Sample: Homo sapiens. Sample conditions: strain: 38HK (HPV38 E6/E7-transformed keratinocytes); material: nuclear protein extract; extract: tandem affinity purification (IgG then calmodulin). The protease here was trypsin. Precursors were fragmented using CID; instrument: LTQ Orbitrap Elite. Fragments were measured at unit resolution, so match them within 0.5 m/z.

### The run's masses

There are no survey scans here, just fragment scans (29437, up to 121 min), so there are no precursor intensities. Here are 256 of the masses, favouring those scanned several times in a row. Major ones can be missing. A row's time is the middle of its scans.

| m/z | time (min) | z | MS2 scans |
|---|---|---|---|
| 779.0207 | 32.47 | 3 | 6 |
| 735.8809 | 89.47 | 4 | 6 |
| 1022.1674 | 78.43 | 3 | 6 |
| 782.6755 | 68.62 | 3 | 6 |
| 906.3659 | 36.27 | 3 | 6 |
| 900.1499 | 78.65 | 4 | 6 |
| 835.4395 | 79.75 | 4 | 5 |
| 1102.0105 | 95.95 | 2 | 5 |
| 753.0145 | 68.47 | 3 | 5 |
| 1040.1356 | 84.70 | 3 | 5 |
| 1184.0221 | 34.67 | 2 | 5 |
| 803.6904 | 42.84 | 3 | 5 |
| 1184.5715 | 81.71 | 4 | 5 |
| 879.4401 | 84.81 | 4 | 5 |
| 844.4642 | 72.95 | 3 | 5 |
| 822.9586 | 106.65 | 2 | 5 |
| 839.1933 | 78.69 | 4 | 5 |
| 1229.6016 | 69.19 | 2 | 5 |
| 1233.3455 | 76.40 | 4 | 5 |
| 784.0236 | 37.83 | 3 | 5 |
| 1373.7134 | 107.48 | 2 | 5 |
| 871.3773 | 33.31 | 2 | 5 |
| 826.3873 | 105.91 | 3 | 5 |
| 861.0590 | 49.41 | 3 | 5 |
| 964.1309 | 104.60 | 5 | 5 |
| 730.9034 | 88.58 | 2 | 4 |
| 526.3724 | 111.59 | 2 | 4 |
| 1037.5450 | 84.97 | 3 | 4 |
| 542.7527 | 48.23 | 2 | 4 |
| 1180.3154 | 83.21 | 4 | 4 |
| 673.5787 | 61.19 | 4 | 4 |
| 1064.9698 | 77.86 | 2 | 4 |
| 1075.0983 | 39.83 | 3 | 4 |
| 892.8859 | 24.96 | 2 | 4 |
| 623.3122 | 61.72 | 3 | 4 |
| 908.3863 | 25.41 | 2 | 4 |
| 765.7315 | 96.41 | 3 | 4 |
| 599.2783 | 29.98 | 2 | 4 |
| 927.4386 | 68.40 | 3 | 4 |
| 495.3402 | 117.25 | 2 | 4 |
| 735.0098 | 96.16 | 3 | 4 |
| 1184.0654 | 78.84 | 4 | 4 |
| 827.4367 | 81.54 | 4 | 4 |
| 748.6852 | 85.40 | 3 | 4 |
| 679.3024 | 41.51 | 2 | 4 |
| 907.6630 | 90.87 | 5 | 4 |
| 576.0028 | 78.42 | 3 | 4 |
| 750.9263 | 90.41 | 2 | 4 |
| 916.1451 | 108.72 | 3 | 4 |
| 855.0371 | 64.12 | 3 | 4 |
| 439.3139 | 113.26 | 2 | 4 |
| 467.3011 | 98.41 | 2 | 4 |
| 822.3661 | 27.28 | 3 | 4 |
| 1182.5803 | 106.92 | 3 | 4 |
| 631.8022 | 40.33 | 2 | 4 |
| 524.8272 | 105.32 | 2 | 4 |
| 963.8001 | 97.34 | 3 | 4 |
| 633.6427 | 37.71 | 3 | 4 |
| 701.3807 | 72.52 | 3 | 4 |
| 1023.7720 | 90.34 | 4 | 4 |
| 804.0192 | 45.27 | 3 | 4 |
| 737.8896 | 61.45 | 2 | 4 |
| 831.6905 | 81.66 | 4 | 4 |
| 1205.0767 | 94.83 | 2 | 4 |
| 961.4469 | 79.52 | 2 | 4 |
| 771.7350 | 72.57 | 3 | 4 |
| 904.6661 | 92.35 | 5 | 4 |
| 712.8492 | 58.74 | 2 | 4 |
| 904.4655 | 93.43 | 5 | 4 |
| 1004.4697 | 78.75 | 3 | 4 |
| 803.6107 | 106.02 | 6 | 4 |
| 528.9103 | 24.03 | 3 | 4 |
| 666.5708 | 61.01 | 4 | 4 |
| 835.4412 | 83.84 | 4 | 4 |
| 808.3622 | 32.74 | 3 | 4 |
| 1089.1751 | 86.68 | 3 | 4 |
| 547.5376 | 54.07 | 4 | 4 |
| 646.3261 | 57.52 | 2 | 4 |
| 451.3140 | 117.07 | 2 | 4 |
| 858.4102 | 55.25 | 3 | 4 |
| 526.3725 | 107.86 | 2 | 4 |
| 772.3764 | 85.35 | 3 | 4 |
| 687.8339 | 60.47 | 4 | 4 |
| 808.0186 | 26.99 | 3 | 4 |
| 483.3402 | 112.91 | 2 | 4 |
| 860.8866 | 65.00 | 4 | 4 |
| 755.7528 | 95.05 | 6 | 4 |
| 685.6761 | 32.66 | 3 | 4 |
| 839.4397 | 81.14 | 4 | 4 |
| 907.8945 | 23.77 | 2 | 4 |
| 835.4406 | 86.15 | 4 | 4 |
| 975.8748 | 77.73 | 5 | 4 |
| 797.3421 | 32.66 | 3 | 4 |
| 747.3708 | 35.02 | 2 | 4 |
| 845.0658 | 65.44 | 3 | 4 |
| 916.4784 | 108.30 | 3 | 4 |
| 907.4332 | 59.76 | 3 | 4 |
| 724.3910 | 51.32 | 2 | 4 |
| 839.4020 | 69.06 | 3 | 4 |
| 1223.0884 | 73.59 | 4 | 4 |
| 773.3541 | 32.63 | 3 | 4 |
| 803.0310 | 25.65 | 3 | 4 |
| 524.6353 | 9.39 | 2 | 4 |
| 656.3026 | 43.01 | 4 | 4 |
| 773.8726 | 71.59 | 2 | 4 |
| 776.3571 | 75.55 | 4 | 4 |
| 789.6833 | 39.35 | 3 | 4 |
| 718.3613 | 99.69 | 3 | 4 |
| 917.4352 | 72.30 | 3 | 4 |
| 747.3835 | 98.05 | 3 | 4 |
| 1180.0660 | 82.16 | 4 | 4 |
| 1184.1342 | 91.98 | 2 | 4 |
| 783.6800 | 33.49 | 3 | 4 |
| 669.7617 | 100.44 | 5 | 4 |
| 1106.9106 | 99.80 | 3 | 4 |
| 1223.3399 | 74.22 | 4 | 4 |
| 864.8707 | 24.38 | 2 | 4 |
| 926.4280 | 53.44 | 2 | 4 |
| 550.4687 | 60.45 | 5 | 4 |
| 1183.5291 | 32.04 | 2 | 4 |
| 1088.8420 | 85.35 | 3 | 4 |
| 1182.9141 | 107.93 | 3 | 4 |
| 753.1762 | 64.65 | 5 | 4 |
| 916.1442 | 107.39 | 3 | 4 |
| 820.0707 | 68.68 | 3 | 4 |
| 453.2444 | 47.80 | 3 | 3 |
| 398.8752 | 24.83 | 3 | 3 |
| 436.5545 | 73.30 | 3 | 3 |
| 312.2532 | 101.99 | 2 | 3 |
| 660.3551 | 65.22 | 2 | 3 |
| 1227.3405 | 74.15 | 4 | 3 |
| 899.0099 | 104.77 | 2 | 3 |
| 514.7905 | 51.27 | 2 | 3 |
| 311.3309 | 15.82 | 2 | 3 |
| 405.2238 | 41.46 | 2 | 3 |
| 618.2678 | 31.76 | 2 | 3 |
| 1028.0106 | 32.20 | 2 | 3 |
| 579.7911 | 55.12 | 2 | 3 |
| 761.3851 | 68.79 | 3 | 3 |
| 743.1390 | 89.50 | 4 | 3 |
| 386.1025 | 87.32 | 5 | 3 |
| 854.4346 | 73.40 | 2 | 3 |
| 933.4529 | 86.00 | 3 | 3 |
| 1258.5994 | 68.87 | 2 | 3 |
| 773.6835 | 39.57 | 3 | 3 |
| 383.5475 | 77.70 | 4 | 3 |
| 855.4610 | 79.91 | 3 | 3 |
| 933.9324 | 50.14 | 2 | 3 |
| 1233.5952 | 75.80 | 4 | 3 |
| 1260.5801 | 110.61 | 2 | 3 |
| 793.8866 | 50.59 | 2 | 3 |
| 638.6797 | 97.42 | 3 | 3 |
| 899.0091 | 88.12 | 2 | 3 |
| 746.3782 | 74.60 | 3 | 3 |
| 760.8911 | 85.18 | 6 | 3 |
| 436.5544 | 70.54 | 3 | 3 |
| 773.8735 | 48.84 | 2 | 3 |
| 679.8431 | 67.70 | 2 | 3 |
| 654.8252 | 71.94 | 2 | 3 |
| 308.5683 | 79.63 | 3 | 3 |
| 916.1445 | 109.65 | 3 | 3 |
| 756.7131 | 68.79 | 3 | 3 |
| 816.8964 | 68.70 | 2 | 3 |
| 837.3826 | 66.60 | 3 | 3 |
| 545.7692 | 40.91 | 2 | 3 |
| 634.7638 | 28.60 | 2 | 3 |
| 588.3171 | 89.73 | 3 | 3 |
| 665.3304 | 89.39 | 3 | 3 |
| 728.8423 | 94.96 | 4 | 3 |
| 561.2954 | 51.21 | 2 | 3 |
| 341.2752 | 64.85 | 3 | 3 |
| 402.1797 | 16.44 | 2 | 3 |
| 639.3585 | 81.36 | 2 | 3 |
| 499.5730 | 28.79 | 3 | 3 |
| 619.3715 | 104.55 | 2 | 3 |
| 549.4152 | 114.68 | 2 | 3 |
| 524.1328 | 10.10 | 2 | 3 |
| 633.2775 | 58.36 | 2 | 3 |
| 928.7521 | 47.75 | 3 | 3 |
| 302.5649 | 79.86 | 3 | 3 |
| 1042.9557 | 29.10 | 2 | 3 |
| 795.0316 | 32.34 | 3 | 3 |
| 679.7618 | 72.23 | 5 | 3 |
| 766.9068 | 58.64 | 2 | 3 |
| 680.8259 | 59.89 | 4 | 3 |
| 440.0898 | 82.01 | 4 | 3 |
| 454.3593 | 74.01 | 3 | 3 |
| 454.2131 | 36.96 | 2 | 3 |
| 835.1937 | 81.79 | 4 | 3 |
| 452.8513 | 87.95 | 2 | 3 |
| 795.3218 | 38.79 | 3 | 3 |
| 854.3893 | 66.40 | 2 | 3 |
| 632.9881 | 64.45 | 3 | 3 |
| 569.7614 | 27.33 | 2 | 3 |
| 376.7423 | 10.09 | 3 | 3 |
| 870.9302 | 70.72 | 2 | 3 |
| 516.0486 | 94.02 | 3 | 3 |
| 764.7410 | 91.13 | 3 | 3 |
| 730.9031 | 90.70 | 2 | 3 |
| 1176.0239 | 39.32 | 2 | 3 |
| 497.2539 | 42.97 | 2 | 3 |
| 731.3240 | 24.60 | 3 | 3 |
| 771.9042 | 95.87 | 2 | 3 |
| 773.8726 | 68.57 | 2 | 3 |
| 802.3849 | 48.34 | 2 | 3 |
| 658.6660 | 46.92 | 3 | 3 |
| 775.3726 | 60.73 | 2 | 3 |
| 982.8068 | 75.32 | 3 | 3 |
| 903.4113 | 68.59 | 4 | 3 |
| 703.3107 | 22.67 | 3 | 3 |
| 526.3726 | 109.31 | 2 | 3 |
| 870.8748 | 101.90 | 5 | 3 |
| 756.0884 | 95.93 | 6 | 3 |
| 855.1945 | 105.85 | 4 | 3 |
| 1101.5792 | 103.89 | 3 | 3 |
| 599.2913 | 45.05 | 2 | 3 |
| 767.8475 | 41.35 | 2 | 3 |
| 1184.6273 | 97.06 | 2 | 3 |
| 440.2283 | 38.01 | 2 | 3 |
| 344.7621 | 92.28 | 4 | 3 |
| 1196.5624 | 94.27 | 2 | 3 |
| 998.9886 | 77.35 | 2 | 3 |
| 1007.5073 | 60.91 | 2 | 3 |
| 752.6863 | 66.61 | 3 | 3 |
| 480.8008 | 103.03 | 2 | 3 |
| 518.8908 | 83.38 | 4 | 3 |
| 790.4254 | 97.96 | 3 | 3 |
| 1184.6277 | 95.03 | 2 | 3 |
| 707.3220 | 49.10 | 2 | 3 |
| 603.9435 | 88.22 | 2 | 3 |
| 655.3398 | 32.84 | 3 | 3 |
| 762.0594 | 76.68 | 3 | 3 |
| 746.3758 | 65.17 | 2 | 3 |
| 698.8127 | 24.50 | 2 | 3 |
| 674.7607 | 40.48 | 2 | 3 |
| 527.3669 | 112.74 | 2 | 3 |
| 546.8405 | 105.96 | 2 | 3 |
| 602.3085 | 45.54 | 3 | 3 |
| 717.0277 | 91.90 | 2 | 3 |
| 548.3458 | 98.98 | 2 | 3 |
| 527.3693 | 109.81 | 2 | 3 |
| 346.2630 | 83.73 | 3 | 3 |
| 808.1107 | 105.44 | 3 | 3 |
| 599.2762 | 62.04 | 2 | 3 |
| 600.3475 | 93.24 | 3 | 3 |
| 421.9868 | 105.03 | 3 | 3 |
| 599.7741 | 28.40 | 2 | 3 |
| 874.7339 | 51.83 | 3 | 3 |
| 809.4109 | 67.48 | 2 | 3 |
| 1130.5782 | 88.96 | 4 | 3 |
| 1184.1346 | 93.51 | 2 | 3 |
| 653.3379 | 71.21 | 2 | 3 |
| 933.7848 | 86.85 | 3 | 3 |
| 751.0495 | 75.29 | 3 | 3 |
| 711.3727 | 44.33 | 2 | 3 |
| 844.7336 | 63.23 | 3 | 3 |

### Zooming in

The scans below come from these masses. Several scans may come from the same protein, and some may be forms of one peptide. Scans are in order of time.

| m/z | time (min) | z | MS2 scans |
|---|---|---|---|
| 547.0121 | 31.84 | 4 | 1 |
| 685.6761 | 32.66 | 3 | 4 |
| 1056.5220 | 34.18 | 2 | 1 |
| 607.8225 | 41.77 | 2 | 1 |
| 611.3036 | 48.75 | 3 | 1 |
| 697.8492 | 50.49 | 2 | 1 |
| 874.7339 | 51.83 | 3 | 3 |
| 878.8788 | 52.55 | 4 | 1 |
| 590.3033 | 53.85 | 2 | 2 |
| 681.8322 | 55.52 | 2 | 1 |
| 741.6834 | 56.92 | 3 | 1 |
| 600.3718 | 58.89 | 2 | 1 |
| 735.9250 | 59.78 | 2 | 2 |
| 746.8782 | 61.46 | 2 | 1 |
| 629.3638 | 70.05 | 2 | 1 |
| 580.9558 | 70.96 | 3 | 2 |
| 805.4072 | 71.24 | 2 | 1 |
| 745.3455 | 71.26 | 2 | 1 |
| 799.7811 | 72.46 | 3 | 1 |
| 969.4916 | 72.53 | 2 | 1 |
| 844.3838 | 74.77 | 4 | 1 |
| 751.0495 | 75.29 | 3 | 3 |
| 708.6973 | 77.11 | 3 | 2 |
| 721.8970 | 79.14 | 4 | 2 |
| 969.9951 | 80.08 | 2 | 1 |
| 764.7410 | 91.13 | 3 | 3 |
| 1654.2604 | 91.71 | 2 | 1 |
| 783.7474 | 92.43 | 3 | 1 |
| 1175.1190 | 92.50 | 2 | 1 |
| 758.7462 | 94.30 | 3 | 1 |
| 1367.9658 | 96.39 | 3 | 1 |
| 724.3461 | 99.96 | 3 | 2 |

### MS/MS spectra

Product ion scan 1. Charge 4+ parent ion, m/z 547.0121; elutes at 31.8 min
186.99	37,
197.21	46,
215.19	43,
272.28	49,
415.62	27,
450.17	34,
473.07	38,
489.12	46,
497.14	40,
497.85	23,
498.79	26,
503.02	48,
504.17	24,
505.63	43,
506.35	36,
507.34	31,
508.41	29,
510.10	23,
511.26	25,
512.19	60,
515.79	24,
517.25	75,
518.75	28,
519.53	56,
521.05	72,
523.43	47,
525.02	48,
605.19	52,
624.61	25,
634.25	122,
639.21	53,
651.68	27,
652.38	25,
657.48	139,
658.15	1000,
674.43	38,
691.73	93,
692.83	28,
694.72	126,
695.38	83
Ions assigned: -
Assignment: unknown

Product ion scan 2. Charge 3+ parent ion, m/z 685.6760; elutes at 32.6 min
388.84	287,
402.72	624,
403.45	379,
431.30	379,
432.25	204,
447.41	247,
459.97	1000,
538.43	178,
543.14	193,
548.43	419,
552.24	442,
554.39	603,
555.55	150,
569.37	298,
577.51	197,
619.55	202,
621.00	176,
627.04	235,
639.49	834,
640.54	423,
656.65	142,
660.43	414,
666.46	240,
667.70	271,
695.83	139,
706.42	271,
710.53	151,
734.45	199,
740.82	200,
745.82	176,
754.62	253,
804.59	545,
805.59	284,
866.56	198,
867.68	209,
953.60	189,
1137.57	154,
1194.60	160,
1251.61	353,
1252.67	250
Ions assigned:
b7++: 402.72
b8++: 431.30
y4: 447.41
b9++: 459.97
b11-H2O++: 543.14
y5: 548.43
b11++: 552.24
b5: 554.39
b5 iso1: 555.55
y11++: 569.37
y6: 619.55
b13-H2O++: 666.46
b6: 667.70
y7: 706.42
b15++: 754.62
b7: 804.59
b7 iso1: 805.59
y8: 866.56
y9: 953.60
y11: 1137.57
y12: 1194.60
y13: 1251.61
y13 iso1: 1252.67
Assignment: RVLGQLHGGPSSC[Carbamidomethyl]SATGTNR
Confidence: very high

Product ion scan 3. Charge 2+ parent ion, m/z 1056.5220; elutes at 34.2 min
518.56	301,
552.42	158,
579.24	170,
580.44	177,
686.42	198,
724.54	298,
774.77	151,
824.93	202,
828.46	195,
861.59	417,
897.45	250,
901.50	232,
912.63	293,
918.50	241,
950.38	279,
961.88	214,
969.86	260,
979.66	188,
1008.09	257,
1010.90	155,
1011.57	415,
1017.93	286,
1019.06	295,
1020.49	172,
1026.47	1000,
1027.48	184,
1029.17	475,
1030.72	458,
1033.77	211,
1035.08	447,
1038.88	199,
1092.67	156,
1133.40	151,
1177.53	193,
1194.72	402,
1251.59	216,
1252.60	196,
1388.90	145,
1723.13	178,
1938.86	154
Ions assigned:
b11++: 580.44
b6: 724.54
b7: 861.59
b8-NH3: 901.50
b18++: 912.63
b8: 918.50
y19++: 950.38
y12-NH3: 1177.53
y12: 1194.72
y13: 1251.59
y13 iso1: 1252.60
Assignment: [Carbamidomethyl]-RVLGQLHGGPSSC[Carbamidomethyl]SATGTNR
Confidence: very low

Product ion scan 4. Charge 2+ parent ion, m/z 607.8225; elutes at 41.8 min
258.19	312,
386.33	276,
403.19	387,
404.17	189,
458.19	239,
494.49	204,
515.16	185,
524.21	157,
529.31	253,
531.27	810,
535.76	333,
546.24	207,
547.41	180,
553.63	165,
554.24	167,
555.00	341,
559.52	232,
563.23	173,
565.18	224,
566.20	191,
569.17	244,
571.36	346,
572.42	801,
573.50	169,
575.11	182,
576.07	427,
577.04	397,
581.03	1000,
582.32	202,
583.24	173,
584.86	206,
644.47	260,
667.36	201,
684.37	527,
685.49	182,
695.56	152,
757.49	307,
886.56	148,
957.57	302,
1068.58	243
Ions assigned:
b2: 258.19
y3-NH3: 386.33
y3: 403.19
b4: 458.19
y4: 531.27
b5: 571.36
y9++: 572.42
y5: 644.47
b6: 684.37
b6 iso1: 685.49
y6: 757.49
y7: 886.56
y8: 957.57
b9: 1068.58
Assignment: AE[Carbamidomethyl]AELLQQQK
Confidence: very low
Could also be: [Carbamidomethyl]-AEAELLQQQK [very low]
The fragments leave the site open.

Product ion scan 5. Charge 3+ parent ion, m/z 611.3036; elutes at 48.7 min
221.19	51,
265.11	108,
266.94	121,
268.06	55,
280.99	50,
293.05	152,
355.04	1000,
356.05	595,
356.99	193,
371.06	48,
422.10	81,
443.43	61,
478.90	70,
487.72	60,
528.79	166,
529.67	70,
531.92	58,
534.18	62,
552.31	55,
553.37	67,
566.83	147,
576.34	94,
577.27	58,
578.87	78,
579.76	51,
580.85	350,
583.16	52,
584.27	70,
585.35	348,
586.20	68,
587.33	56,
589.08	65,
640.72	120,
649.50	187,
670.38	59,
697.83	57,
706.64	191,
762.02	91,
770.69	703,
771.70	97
Ions assigned:
a2: 265.11
b2: 293.05
b3: 422.10
y10++: 528.79
y11-H2O++: 576.34
y11++: 585.35
y12++: 649.50
y6: 670.38
y14++: 770.69
Assignment: YEELQITAGR[Deamidated]HGDSVR
Confidence: low

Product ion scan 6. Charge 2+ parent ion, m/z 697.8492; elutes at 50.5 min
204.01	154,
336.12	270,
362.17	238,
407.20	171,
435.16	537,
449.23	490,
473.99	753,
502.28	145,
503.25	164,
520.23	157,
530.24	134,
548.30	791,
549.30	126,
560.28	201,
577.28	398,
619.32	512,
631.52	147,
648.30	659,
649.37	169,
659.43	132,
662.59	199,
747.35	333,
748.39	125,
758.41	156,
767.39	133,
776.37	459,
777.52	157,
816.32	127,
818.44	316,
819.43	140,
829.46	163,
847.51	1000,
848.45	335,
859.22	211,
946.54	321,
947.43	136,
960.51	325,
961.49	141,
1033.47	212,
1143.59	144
Ions assigned:
y2: 204.01
b3: 336.12
y4: 362.17
a4: 407.20
b4: 435.16
y5: 449.23
a5: 520.23
b5-H2O: 530.24
b5: 548.30
b5 iso1: 549.30
y6-NH3: 560.28
y6: 577.28
b6: 619.32
y7: 648.30
y7 iso1: 649.37
b7: 747.35
b7 iso1: 748.39
y8-H2O: 758.41
y8: 776.37
y8 iso1: 777.52
b8: 818.44
b8 iso1: 819.43
y9-H2O: 829.46
y9: 847.51
y9 iso1: 848.45
b9: 946.54
b9 iso1: 947.43
y10: 960.51
y10 iso1: 961.49
b10: 1033.47
Assignment: GYDVIAQAQSGTGK
Confidence: very high

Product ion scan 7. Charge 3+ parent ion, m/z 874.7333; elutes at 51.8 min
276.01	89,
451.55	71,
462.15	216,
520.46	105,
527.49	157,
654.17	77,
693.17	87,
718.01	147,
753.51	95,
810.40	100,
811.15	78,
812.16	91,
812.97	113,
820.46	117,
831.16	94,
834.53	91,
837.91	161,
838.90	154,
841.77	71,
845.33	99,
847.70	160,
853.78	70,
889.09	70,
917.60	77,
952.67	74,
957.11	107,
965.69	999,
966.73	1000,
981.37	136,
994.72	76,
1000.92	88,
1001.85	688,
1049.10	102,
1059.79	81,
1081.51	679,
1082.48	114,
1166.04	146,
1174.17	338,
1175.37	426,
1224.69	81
Ions assigned:
b2: 276.01
b4: 462.15
y6: 520.46
b6: 693.17
y17++: 810.40
y25+++: 812.16
y20++: 965.69
y21++: 1000.92
y22++: 1081.51
y24++: 1174.17
b25++: 1224.69
Assignment: [Carbamidomethyl]-MSGEC[Carbamidomethyl]APNVSVSVSTSHTTISGGGSR
Confidence: very low

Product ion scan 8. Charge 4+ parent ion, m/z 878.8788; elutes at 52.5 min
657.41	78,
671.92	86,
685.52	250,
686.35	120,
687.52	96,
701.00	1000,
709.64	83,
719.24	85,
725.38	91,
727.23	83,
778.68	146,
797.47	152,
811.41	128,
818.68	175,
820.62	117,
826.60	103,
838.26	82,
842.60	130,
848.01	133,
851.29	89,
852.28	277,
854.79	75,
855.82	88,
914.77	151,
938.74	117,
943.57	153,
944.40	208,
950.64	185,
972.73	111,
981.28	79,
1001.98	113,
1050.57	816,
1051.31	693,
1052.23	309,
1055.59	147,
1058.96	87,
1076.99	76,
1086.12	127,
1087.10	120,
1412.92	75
Ions assigned:
b6: 685.52
b6 iso1: 686.35
y20+++ or y12++: 701.00
b17++: 842.60
y25+++: 854.79
y17++: 914.77
b9: 950.64
y19++: 1001.98
y20++: 1050.57
y21++: 1086.12
b14: 1412.92
Assignment: SPVQC[Carbamidomethyl]LPPASSGC[Carbamidomethyl]APSSGGC[Carbamidomethyl]GPSSEGGC[Carbamidomethyl]FLNHHR via the M+1 peak
Confidence: moderate
Could also be: SPVQ[Deamidated]C[Carbamidomethyl]LPPASSGC[Carbamidomethyl]APSSGGC[Carbamidomethyl]GPSSEGGC[Carbamidomethyl]FLNHHR [very low]

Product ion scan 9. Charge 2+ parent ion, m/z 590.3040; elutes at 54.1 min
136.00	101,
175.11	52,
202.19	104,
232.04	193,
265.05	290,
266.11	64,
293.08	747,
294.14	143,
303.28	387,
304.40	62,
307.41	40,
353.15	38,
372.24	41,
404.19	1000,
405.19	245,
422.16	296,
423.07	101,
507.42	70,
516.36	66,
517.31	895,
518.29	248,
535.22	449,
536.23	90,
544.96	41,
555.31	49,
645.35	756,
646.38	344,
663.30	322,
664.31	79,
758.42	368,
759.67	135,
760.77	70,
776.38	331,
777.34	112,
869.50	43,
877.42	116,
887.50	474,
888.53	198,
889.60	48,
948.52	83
Ions assigned:
y1: 175.11
y2: 232.04
a2: 265.05
b2: 293.08
y3: 303.28
y4: 404.19
y4 iso1: 405.19
b3: 422.16
b3 iso1: 423.07
y5: 517.31
y5 iso1: 518.29
b4: 535.22
b4 iso1: 536.23
y6: 645.35
y6 iso1: 646.38
b5: 663.30
b5 iso1: 664.31
y7: 758.42
b6: 776.38
b6 iso1: 777.34
y8-H2O: 869.50
b7: 877.42
y8: 887.50
y8 iso1: 888.53
b8: 948.52
Assignment: YEELQITAGR
Confidence: very high

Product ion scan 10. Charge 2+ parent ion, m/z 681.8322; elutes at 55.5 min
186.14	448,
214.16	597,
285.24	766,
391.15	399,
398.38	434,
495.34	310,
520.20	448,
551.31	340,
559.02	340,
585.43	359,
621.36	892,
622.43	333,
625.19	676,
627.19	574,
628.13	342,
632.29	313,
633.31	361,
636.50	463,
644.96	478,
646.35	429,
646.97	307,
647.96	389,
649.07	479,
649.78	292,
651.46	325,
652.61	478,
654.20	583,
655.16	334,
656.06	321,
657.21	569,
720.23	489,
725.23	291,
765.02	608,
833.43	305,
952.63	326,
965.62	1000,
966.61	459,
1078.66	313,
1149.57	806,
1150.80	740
Ions assigned:
a2: 186.14
b2: 214.16
b3: 285.24
y3: 391.15
b4: 398.38
b5-NH3: 495.34
y4: 520.20
y5: 621.36
y5 iso1: 622.43
y6: 720.23
b7-NH3: 725.23
y8: 965.62
y8 iso1: 966.61
y9: 1078.66
y10: 1149.57
Assignment: [Carbamidomethyl]-GVAINMVTEEDK
Confidence: low

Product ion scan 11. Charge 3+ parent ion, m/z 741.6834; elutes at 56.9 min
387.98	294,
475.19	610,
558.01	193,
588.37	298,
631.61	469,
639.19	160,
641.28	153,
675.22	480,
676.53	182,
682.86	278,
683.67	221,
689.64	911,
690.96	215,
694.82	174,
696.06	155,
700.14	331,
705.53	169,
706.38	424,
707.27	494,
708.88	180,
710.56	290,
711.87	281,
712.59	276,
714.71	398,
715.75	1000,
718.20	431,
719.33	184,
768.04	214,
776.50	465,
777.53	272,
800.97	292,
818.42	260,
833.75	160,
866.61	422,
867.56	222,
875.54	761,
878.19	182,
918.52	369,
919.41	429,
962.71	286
Ions assigned:
y5: 475.19
b9++: 558.01
y6: 588.37
b10++: 631.61
b11++: 675.22
y7: 689.64
y14++: 718.20
b13++: 768.04
y8: 776.50
y8 iso1: 777.53
b14++: 818.42
y9: 875.54
b16++: 918.52
y10: 962.71
Assignment: IRDC[Carbamidomethyl]EDPNNFSVSTLSPSGK
Confidence: high

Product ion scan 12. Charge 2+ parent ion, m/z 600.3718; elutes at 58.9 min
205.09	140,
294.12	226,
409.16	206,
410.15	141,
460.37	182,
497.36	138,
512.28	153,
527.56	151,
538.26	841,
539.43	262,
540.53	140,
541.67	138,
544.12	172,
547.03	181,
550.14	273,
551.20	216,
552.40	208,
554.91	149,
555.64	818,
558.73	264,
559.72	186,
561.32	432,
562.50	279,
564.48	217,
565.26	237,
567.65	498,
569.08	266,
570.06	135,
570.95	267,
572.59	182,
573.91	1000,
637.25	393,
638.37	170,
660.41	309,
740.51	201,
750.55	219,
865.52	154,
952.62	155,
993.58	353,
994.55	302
Ions assigned:
y4: 460.37
b4: 512.28
b9++: 527.56
b6: 740.51
b8: 952.62
Assignment: REILVEVLTK
Confidence: high

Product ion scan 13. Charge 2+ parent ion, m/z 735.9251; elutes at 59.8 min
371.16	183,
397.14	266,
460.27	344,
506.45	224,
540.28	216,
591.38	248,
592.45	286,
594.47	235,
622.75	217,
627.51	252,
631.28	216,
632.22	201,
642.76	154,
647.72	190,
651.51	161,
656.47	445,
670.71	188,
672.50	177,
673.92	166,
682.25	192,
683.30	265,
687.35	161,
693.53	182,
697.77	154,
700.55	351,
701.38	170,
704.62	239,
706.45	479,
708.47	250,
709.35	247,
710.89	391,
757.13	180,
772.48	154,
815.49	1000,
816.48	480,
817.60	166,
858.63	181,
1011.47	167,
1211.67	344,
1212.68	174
Ions assigned: -
Assignment: no peptide assigned

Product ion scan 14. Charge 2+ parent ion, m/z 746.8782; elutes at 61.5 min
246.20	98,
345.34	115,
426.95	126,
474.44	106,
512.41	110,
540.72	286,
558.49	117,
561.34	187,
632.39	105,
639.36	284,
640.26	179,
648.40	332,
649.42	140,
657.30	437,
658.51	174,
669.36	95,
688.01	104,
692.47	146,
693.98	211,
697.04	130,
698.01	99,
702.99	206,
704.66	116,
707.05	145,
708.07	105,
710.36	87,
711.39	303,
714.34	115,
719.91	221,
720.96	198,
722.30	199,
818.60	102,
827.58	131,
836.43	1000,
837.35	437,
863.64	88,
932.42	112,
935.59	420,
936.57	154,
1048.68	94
Ions assigned:
y2: 246.20
y3: 345.34
y4: 474.44
y5: 561.34
b6-H2O: 639.36
y6: 648.40
y6 iso1: 649.42
b6: 657.30
y8: 836.43
y8 iso1: 837.35
b9: 932.42
y9: 935.59
y9 iso1: 936.57
y10: 1048.68
Assignment: ESLDLVSTSSEVAR
Confidence: very high

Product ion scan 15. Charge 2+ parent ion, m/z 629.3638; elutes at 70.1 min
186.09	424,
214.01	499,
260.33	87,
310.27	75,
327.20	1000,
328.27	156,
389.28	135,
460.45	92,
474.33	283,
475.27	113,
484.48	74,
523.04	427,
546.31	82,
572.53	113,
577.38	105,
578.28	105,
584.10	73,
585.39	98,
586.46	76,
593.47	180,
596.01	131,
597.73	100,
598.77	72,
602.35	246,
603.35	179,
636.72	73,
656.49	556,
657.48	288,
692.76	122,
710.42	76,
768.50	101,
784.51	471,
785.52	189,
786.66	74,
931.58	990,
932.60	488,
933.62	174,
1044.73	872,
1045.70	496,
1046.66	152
Ions assigned:
a2: 186.09
b2: 214.01
y2: 260.33
b3-NH3: 310.27
b3: 327.20
y3: 389.28
y4: 460.45
b4: 474.33
b4 iso1: 475.27
y9++: 523.04
y10++: 572.53
b5-NH3: 585.39
b5: 602.35
y6: 656.49
y6 iso1: 657.48
y7: 784.51
y7 iso1: 785.52
y8: 931.58
y8 iso1: 932.60
y9: 1044.73
y9 iso1: 1045.70
Assignment: NVIFQPVAELK
Confidence: very high

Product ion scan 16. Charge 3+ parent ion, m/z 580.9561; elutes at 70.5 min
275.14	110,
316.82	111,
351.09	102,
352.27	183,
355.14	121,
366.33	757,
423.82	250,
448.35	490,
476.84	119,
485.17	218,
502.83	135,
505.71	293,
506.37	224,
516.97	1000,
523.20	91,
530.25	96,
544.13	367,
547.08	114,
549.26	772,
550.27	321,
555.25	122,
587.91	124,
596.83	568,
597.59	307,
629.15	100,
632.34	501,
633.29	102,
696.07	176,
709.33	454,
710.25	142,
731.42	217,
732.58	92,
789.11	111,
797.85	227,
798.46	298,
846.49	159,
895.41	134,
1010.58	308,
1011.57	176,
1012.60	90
Ions assigned:
y5++: 275.14
b5++: 316.82
y3: 351.09
y6++: 355.14
b6++: 366.33
b7++: 423.82
y7++: 448.35
b4: 485.17
y8++: 505.71
b8++: 516.97
y5: 549.26
y5 iso1: 550.27
y9++: 555.25
b9-H2O++: 587.91
b9++: 596.83
y10++: 629.15
b5: 632.34
b5 iso1: 633.29
b11++: 696.07
y6: 709.33
y6 iso1: 710.25
b6: 731.42
b6 iso1: 732.58
b13-H2O++: 789.11
b13++: 797.85
b7: 846.49
y7: 895.41
y8: 1010.58
y8 iso1: 1011.57
Assignment: RSIQFVDWC[Carbamidomethyl]PTGFK
Confidence: very high

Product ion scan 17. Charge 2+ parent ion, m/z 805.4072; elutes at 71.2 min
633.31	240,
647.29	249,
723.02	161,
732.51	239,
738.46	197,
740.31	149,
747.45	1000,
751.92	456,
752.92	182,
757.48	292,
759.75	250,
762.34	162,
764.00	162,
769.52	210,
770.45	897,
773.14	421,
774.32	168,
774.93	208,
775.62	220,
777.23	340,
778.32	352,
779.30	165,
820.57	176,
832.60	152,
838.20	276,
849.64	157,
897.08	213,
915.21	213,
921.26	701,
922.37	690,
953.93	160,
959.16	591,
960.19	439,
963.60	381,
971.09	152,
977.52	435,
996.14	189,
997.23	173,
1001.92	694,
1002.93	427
Ions assigned:
y6: 633.31
b5: 647.29
y7: 732.51
y10: 963.60
b9: 977.52
Assignment: [Carbamidomethyl]-IFDDVSSGVSQLASK
Confidence: very low

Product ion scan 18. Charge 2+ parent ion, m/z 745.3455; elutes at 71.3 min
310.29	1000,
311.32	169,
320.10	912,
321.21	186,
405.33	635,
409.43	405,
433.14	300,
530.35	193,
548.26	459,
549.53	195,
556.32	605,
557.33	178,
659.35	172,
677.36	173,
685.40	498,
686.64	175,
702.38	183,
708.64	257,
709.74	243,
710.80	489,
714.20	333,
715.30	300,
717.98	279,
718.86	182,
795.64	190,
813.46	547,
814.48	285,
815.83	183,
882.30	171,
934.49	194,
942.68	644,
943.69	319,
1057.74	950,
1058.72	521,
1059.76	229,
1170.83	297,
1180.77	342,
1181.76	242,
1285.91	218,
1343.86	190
Ions assigned:
y2: 310.29
b3: 320.10
a4: 405.33
y3: 409.43
b4: 433.14
b5-H2O: 530.35
b5: 548.26
y4: 556.32
y4 iso1: 557.33
b6-H2O: 659.35
b6: 677.36
y5: 685.40
y6-H2O: 795.64
y6: 813.46
y6 iso1: 814.48
b8: 934.49
y7: 942.68
y7 iso1: 943.69
y8: 1057.74
y8 iso1: 1058.72
y9: 1170.83
b10: 1180.77
b10 iso1: 1181.76
y10: 1285.91
b11: 1343.86
Assignment: FGDLDEQEFVYK
Confidence: very high

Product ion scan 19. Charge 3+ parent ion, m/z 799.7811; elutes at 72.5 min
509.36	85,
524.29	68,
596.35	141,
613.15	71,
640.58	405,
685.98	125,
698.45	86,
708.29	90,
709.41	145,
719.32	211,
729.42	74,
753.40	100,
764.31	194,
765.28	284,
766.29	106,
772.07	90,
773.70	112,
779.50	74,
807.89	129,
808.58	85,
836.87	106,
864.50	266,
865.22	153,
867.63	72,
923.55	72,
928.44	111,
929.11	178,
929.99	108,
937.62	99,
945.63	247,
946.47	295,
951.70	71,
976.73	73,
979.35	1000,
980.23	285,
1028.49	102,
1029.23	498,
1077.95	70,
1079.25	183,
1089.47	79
Ions assigned:
b5-H2O: 524.29
y5: 596.35
y11++: 640.58
y6: 709.41
y19+++: 719.32
y14++: 807.89
y15++: 864.50
y8: 923.55
y16++: 928.44
y17++: 979.35
y18++: 1028.49
y19++: 1077.95
Assignment: ELVVTQLGYDTRVTILGHVQR
Confidence: very high

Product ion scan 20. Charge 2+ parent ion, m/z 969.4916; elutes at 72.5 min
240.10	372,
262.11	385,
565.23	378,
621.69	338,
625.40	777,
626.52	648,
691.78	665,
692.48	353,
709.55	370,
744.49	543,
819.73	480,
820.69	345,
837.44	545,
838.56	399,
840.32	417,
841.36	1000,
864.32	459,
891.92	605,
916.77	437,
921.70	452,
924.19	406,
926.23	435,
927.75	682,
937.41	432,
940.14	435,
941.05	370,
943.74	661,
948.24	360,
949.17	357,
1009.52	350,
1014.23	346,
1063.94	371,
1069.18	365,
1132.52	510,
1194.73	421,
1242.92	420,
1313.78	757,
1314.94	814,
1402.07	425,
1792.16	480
Ions assigned:
y2: 262.11
y5: 625.40
b6: 744.49
y14++ or b7-NH3: 841.36
y10: 1194.73
b11: 1313.78
Assignment: [Carbamyl]-LTMQNLNDRLASYLDK
Confidence: moderate
Could also be: [Carbamyl]-ITMQNLNDRLASYLDK [very low]
The I/L forms fit the peaks equally well.

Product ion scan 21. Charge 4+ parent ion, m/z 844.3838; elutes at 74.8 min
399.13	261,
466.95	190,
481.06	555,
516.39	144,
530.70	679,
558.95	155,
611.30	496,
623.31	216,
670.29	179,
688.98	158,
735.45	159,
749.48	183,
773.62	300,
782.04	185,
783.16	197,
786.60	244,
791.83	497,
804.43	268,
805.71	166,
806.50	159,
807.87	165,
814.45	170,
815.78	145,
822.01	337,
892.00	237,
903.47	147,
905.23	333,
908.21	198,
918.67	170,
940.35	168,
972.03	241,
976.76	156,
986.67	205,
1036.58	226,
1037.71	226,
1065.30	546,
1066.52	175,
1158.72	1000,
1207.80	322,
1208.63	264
Ions assigned: -
Assignment: unidentified

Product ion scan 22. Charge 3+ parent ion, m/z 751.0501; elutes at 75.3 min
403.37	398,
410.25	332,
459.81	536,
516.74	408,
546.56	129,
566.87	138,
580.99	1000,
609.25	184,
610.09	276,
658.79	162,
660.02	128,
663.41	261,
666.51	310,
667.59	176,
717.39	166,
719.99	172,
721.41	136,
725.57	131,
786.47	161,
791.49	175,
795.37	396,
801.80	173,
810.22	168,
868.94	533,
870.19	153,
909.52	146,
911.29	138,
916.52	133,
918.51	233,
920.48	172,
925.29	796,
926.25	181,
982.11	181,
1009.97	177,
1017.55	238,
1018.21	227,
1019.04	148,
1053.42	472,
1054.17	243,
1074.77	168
Ions assigned:
b8++: 459.81
y5: 666.51
b8: 918.51
y14++: 925.29
y15++: 982.11
Assignment: SNSIQQMEQLNRRYQSIR
Confidence: high

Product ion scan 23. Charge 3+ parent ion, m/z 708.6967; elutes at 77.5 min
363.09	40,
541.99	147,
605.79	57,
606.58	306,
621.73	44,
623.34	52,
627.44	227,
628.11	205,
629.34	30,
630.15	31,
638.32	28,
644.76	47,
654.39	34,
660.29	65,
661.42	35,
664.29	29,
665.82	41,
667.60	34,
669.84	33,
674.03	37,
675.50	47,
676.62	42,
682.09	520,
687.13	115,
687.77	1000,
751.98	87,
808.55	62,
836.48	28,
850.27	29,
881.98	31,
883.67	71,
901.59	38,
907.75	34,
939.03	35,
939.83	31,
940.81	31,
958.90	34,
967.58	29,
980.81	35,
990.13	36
Ions assigned:
b9++: 541.99
b10++: 623.34
y15+++: 627.44
b11++: 687.77
b12++: 751.98
b13++: 808.55
b14++: 881.98
b15++: 939.03
b8: 967.58
Assignment: EDLARLLRDYQELM[Oxidation]NTK
Confidence: high

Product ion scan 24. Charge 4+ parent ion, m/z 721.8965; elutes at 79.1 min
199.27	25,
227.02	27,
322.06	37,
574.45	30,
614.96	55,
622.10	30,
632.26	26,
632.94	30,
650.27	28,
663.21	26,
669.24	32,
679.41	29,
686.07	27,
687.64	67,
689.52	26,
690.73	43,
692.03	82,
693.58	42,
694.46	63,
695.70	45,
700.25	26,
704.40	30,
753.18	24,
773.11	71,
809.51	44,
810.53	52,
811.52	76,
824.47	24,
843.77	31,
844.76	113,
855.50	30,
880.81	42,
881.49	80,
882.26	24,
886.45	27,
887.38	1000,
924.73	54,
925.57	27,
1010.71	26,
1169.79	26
Ions assigned:
a2: 199.27
b2: 227.02
y2: 322.06
y11++: 632.26
y18+++: 692.03
y6: 694.46
y14++: 809.51
b15++: 811.52
b9-H2O: 881.49
Assignment: ILGATIENSRIVLQIDNARLAADDFR
Confidence: very high

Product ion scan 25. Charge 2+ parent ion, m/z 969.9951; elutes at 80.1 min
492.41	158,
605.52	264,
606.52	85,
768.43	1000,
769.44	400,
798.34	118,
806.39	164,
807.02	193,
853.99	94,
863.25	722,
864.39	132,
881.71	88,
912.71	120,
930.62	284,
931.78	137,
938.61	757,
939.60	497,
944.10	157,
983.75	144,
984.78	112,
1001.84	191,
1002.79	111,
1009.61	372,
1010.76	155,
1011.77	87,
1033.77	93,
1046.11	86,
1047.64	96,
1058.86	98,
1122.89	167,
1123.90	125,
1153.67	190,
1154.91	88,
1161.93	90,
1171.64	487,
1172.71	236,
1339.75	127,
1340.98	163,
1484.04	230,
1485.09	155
Ions assigned:
y4: 492.41
y5: 605.52
y5 iso1: 606.52
y6: 768.43
y6 iso1: 769.44
y16++: 863.25
y7: 881.71
b9-H2O: 912.71
b9: 930.62
b9 iso1: 931.78
y8: 938.61
y8 iso1: 939.60
b10-H2O: 983.75
b10-H2O iso1: 984.78
b10: 1001.84
b10 iso1: 1002.79
y9: 1009.61
y9 iso1: 1010.76
b11: 1058.86
y10: 1122.89
y10 iso1: 1123.90
b12-H2O: 1153.67
b12: 1171.64
b12 iso1: 1172.71
y12: 1339.75
y14: 1484.04
y14 iso1: 1485.09
Assignment: TLLQGSGC[Carbamidomethyl]LAGIYLEDTK
Confidence: very high

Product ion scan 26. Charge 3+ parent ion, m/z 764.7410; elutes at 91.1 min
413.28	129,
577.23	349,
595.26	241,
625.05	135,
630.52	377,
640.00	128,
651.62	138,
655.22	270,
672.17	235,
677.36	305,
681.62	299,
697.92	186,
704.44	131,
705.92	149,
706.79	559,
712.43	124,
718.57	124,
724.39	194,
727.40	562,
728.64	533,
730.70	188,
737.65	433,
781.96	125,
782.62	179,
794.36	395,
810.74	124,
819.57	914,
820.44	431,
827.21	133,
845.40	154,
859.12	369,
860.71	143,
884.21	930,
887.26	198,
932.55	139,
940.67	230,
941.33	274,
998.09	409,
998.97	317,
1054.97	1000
Ions assigned:
b4: 413.28
y5: 577.23
y10++: 595.26
b11++: 630.52
b12-H2O++: 672.17
y12++ or y19+++: 727.40
b13++: 737.65
b14++: 794.36
y14-H2O++: 810.74
y7 or y14++: 819.57
y15++: 884.21
b16++: 887.26
y8: 932.55
b9 or y16++: 940.67
y17++: 998.09
y18++: 1054.97
Assignment: LALDLEIATYRTLLEGEESR
Confidence: very high

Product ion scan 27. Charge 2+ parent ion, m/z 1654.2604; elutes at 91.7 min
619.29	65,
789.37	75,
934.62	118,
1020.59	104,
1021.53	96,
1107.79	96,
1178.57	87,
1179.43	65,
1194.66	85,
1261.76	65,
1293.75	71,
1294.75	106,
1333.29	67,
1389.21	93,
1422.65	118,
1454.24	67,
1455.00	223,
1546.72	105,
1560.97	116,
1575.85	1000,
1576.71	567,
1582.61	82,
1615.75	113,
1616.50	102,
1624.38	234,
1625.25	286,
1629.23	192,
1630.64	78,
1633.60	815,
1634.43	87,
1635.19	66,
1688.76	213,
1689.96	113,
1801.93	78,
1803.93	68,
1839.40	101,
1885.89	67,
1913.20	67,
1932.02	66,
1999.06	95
Ions assigned:
y6: 619.29
b6-NH3: 789.37
y10: 1020.59
y11: 1107.79
y12: 1194.66
y13: 1293.75
y24++: 1333.29
y14: 1422.65
y26++: 1454.24
y16: 1688.76
y16 iso1: 1689.96
y17: 1801.93
b15: 1885.89
y18-NH3: 1913.20
Assignment: [Carbamyl]-DIENQYETQITQIEHEVSSSGQEVQSSAK
Confidence: very low

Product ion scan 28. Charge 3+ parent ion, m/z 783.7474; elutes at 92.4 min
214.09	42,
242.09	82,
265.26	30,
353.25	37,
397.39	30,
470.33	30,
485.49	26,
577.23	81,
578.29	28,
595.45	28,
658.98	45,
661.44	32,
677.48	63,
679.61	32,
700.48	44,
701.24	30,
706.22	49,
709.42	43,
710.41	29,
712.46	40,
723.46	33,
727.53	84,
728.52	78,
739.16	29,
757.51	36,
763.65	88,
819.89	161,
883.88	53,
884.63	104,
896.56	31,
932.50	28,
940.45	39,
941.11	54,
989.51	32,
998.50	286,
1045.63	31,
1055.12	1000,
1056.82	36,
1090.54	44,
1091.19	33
Against scan 26, this peptide measures about 57.02 Da heavier. The peaks in common include scan 26's y5, y8, y10++, y15++ and y17++. Shifted by that mass, divided by the ion's charge: that scan's b4 to 470.33, b11++ to 658.98.
Ions assigned:
a2: 214.09
b2: 242.09
b4: 470.33
y5: 577.23
y5 iso1: 578.29
y10++: 595.45
b11++: 658.98
y6: 706.22
b12++: 709.42
b6: 712.46
y12++: 727.53
y14++: 819.89
y15++: 883.88
b8: 896.56
y8: 932.50
y16++: 940.45
y17++: 998.50
Assignment: [Carbamidomethyl]-LALDLEIATYRTLLEGEESR
Confidence: high

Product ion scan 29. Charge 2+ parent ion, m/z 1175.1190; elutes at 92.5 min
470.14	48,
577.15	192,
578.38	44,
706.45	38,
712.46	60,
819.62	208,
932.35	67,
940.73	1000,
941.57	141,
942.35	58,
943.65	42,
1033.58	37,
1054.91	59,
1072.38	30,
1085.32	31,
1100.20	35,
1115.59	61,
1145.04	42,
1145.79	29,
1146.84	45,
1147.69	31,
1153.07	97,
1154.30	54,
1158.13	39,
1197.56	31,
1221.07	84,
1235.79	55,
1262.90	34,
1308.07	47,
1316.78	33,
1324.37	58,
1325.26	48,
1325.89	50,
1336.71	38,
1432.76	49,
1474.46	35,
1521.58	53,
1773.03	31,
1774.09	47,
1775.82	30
Ions assigned:
b4: 470.14
y5: 577.15
b6: 712.46
y14++: 819.62
y8: 932.35
y16++: 940.73
y9: 1033.58
b11: 1316.78
b15: 1773.03
Assignment: [Carbamidomethyl]-LALDLEIATYRTLLEGEESR
Confidence: low

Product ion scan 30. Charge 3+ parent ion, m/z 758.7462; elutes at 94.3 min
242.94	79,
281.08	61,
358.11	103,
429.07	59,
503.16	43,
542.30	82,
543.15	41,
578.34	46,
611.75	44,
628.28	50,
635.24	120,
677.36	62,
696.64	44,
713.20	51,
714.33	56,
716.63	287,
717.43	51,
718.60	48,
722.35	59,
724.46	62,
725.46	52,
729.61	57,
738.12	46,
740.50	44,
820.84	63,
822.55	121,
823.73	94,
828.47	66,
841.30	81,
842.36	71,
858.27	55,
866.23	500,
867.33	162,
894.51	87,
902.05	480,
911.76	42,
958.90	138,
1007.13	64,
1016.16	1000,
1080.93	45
Ions assigned:
b2: 242.94
b4: 429.07
b7: 722.35
b18++: 1007.13
y8 or y18++: 1016.16
y19++: 1080.93
Assignment: LEADVHGKPLPTIEWLRGDK
Confidence: high

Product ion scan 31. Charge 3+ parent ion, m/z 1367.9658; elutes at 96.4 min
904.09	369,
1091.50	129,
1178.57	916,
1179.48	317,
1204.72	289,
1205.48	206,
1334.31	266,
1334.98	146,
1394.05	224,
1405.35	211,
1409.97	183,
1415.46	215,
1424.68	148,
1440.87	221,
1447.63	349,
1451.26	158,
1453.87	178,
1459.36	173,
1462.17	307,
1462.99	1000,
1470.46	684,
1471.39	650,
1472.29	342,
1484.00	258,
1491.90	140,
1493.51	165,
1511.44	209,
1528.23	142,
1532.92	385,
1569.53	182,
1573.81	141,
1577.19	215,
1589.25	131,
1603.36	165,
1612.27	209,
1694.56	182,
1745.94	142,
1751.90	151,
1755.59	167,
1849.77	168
Ions assigned:
y10: 1091.50
y11: 1178.57
y11 iso1: 1179.48
b27-H2O++: 1453.87
b27++: 1462.99
y14: 1491.90
y29++: 1532.92
b30-H2O++: 1603.36
b30++: 1612.27
Assignment: YLPVGC[Carbamidomethyl]VTFQN[Deamidated]ISSNVLEESAVSDDVVSPDEEGIC[Carbamidomethyl]SGK
Confidence: very low
Could also be: YLPVGC[Carbamidomethyl]VTFQNISSN[Deamidated]VLEESAVSDDVVSPDEEGIC[Carbamidomethyl]SGK [very low]; YLPVGC[Carbamidomethyl]VTFQ[Deamidated]NISSNVLEESAVSDDVVSPDEEGIC[Carbamidomethyl]SGK [very low]; YLPVGC[Carbamidomethyl]VTFQNISSNVLEESAVSDDVVSPDEEGIC[Carbamidomethyl]SGK via the M+1 peak [very low]

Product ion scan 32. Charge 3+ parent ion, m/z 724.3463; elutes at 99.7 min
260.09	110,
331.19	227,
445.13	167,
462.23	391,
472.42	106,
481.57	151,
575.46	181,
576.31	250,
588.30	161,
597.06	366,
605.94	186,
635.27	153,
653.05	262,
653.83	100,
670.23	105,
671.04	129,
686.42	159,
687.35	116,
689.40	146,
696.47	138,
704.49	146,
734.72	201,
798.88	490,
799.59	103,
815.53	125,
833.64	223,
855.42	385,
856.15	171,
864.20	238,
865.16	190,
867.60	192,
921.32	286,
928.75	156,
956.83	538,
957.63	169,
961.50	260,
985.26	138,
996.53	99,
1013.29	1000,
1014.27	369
Ions assigned:
y2: 260.09
y3: 331.19
b4: 445.13
y4: 462.23
y8++: 481.57
y5: 575.46
b5: 576.31
y10++: 588.30
b10-H2O++: 597.06
b10++: 605.94
y11++: 653.05
b11++: 670.23
y6-H2O or b6-H2O: 686.42
y6: 704.49
y12++ or b12++: 734.72
b13++ or y13++: 798.88
y7-H2O: 815.53
y7: 833.64
b14++: 855.42
y14++: 864.20
b15++: 921.32
y15++: 928.75
b16++: 956.83
y8: 961.50
y16++: 985.26
b8: 996.53
b17++: 1013.29
Assignment: SDLEMQYETLQEELMALK
Confidence: very high

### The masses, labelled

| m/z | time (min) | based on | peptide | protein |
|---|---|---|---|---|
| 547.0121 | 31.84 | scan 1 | not assigned | - |
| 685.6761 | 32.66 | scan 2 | RVLGQLHGGPSSC[Carbamidomethyl]SATGTNR | Protease 1 (P15636) of Achromobacter lyticus, a contaminant |
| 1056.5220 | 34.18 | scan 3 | [Carbamidomethyl]-RVLGQLHGGPSSC[Carbamidomethyl]SATGTNR (only a guess) | Protease 1 (P15636) of Achromobacter lyticus, a contaminant, if the peptide is right |
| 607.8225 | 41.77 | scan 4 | AE[Carbamidomethyl]AELLQQQK (only a guess) | PLEC, if the peptide is right |
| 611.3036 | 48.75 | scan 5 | YEELQITAGR[Deamidated]HGDSVR (only a guess) | KRT1 (or a close relative), if the peptide is right |
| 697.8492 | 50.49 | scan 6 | GYDVIAQAQSGTGK | EIF4A1 (or a close relative) |
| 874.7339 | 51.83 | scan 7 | [Carbamidomethyl]-MSGEC[Carbamidomethyl]APNVSVSVSTSHTTISGGGSR (only a guess) | KRT1 (or a close relative), if the peptide is right |
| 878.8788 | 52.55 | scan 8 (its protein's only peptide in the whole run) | SPVQC[Carbamidomethyl]LPPASSGC[Carbamidomethyl]APSSGGC[Carbamidomethyl]GPSSEGGC[Carbamidomethyl]FLNHHR via the M+1 peak (uncertain) | LCE3D, if the peptide is right (rests on one peptide) |
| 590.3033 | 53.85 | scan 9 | YEELQITAGR | KRT1 (or a close relative) |
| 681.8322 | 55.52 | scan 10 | [Carbamidomethyl]-GVAINMVTEEDK (uncertain) | EIF4A1, if the peptide is right |
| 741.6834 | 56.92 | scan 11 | IRDC[Carbamidomethyl]EDPNNFSVSTLSPSGK | PLCH2 |
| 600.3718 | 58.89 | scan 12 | REILVEVLTK | MYO9B |
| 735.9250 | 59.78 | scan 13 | not assigned | - |
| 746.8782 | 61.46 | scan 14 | ESLDLVSTSSEVAR | PLCH2 |
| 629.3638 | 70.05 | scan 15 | NVIFQPVAELK | PFKP |
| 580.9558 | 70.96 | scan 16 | RSIQFVDWC[Carbamidomethyl]PTGFK | TUBA1B (or a close relative) |
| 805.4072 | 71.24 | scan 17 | [Carbamidomethyl]-IFDDVSSGVSQLASK (only a guess) | ARFGAP1, if the peptide is right |
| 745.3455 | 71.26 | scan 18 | FGDLDEQEFVYK | DOCK7 (or a close relative) |
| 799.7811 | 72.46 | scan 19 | ELVVTQLGYDTRVTILGHVQR | PFKP |
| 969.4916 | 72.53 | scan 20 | [Carbamyl]-LTMQNLNDRLASYLDK (I or L uncertain) | KRT19 (or a close relative) |
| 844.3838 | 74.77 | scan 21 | not assigned | - |
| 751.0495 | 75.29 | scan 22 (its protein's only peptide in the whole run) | SNSIQQMEQLNRRYQSIR | HECW2 (rests on one peptide) |
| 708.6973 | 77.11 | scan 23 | EDLARLLRDYQELM[Oxidation]NTK | KRT1 (or a close relative) |
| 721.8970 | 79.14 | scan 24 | ILGATIENSRIVLQIDNARLAADDFR | KRT19 (or a close relative) |
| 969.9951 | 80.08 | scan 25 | TLLQGSGC[Carbamidomethyl]LAGIYLEDTK | PLEC |
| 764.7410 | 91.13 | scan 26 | LALDLEIATYRTLLEGEESR | KRT1 (or a close relative) |
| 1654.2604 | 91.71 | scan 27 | [Carbamyl]-DIENQYETQITQIEHEVSSSGQEVQSSAK (only a guess) | KRT9 (or a close relative), if the peptide is right |
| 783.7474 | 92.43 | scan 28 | [Carbamidomethyl]-LALDLEIATYRTLLEGEESR | KRT1 (or a close relative) |
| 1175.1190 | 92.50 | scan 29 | [Carbamidomethyl]-LALDLEIATYRTLLEGEESR (only a guess) | KRT1 (or a close relative), if the peptide is right |
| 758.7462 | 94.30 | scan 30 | LEADVHGKPLPTIEWLRGDK | TTN |
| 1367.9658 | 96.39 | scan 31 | YLPVGC[Carbamidomethyl]VTFQN[Deamidated]ISSNVLEESAVSDDVVSPDEEGIC[Carbamidomethyl]SGK (only a guess) | DOCK7, if the peptide is right |
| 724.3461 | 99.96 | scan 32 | SDLEMQYETLQEELMALK | KRT9 (or a close relative) |

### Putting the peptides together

- Scans 9, 23, 26 and 28: 3 peptides of Keratin, type II cytoskeletal 1 (KRT1, P04264). These scans cover residues 377-386 and 456-492 of its 644 residues. 1 of the peptides could also come from a close relative. Scans 5, 7 and 29 may belong here too.
- Scans 11 and 14: 2 peptides of 1-phosphatidylinositol 4,5-bisphosphate phosphodiesterase eta-2 (PLCH2, O75038). These scans cover residues 131-144 and 530-549 of its 1416 residues.
- Scans 15 and 19: 2 peptides of ATP-dependent 6-phosphofructokinase, platelet type (PFKP, Q01813). These scans cover residues 290-310 and 726-736 of its 784 residues.
- Scans 20 and 24: 2 peptides of Keratin, type I cytoskeletal 19 (KRT19, P08727). These scans cover residues 82-97 and 141-166 of its 400 residues. 1 of the peptides could also come from a close relative.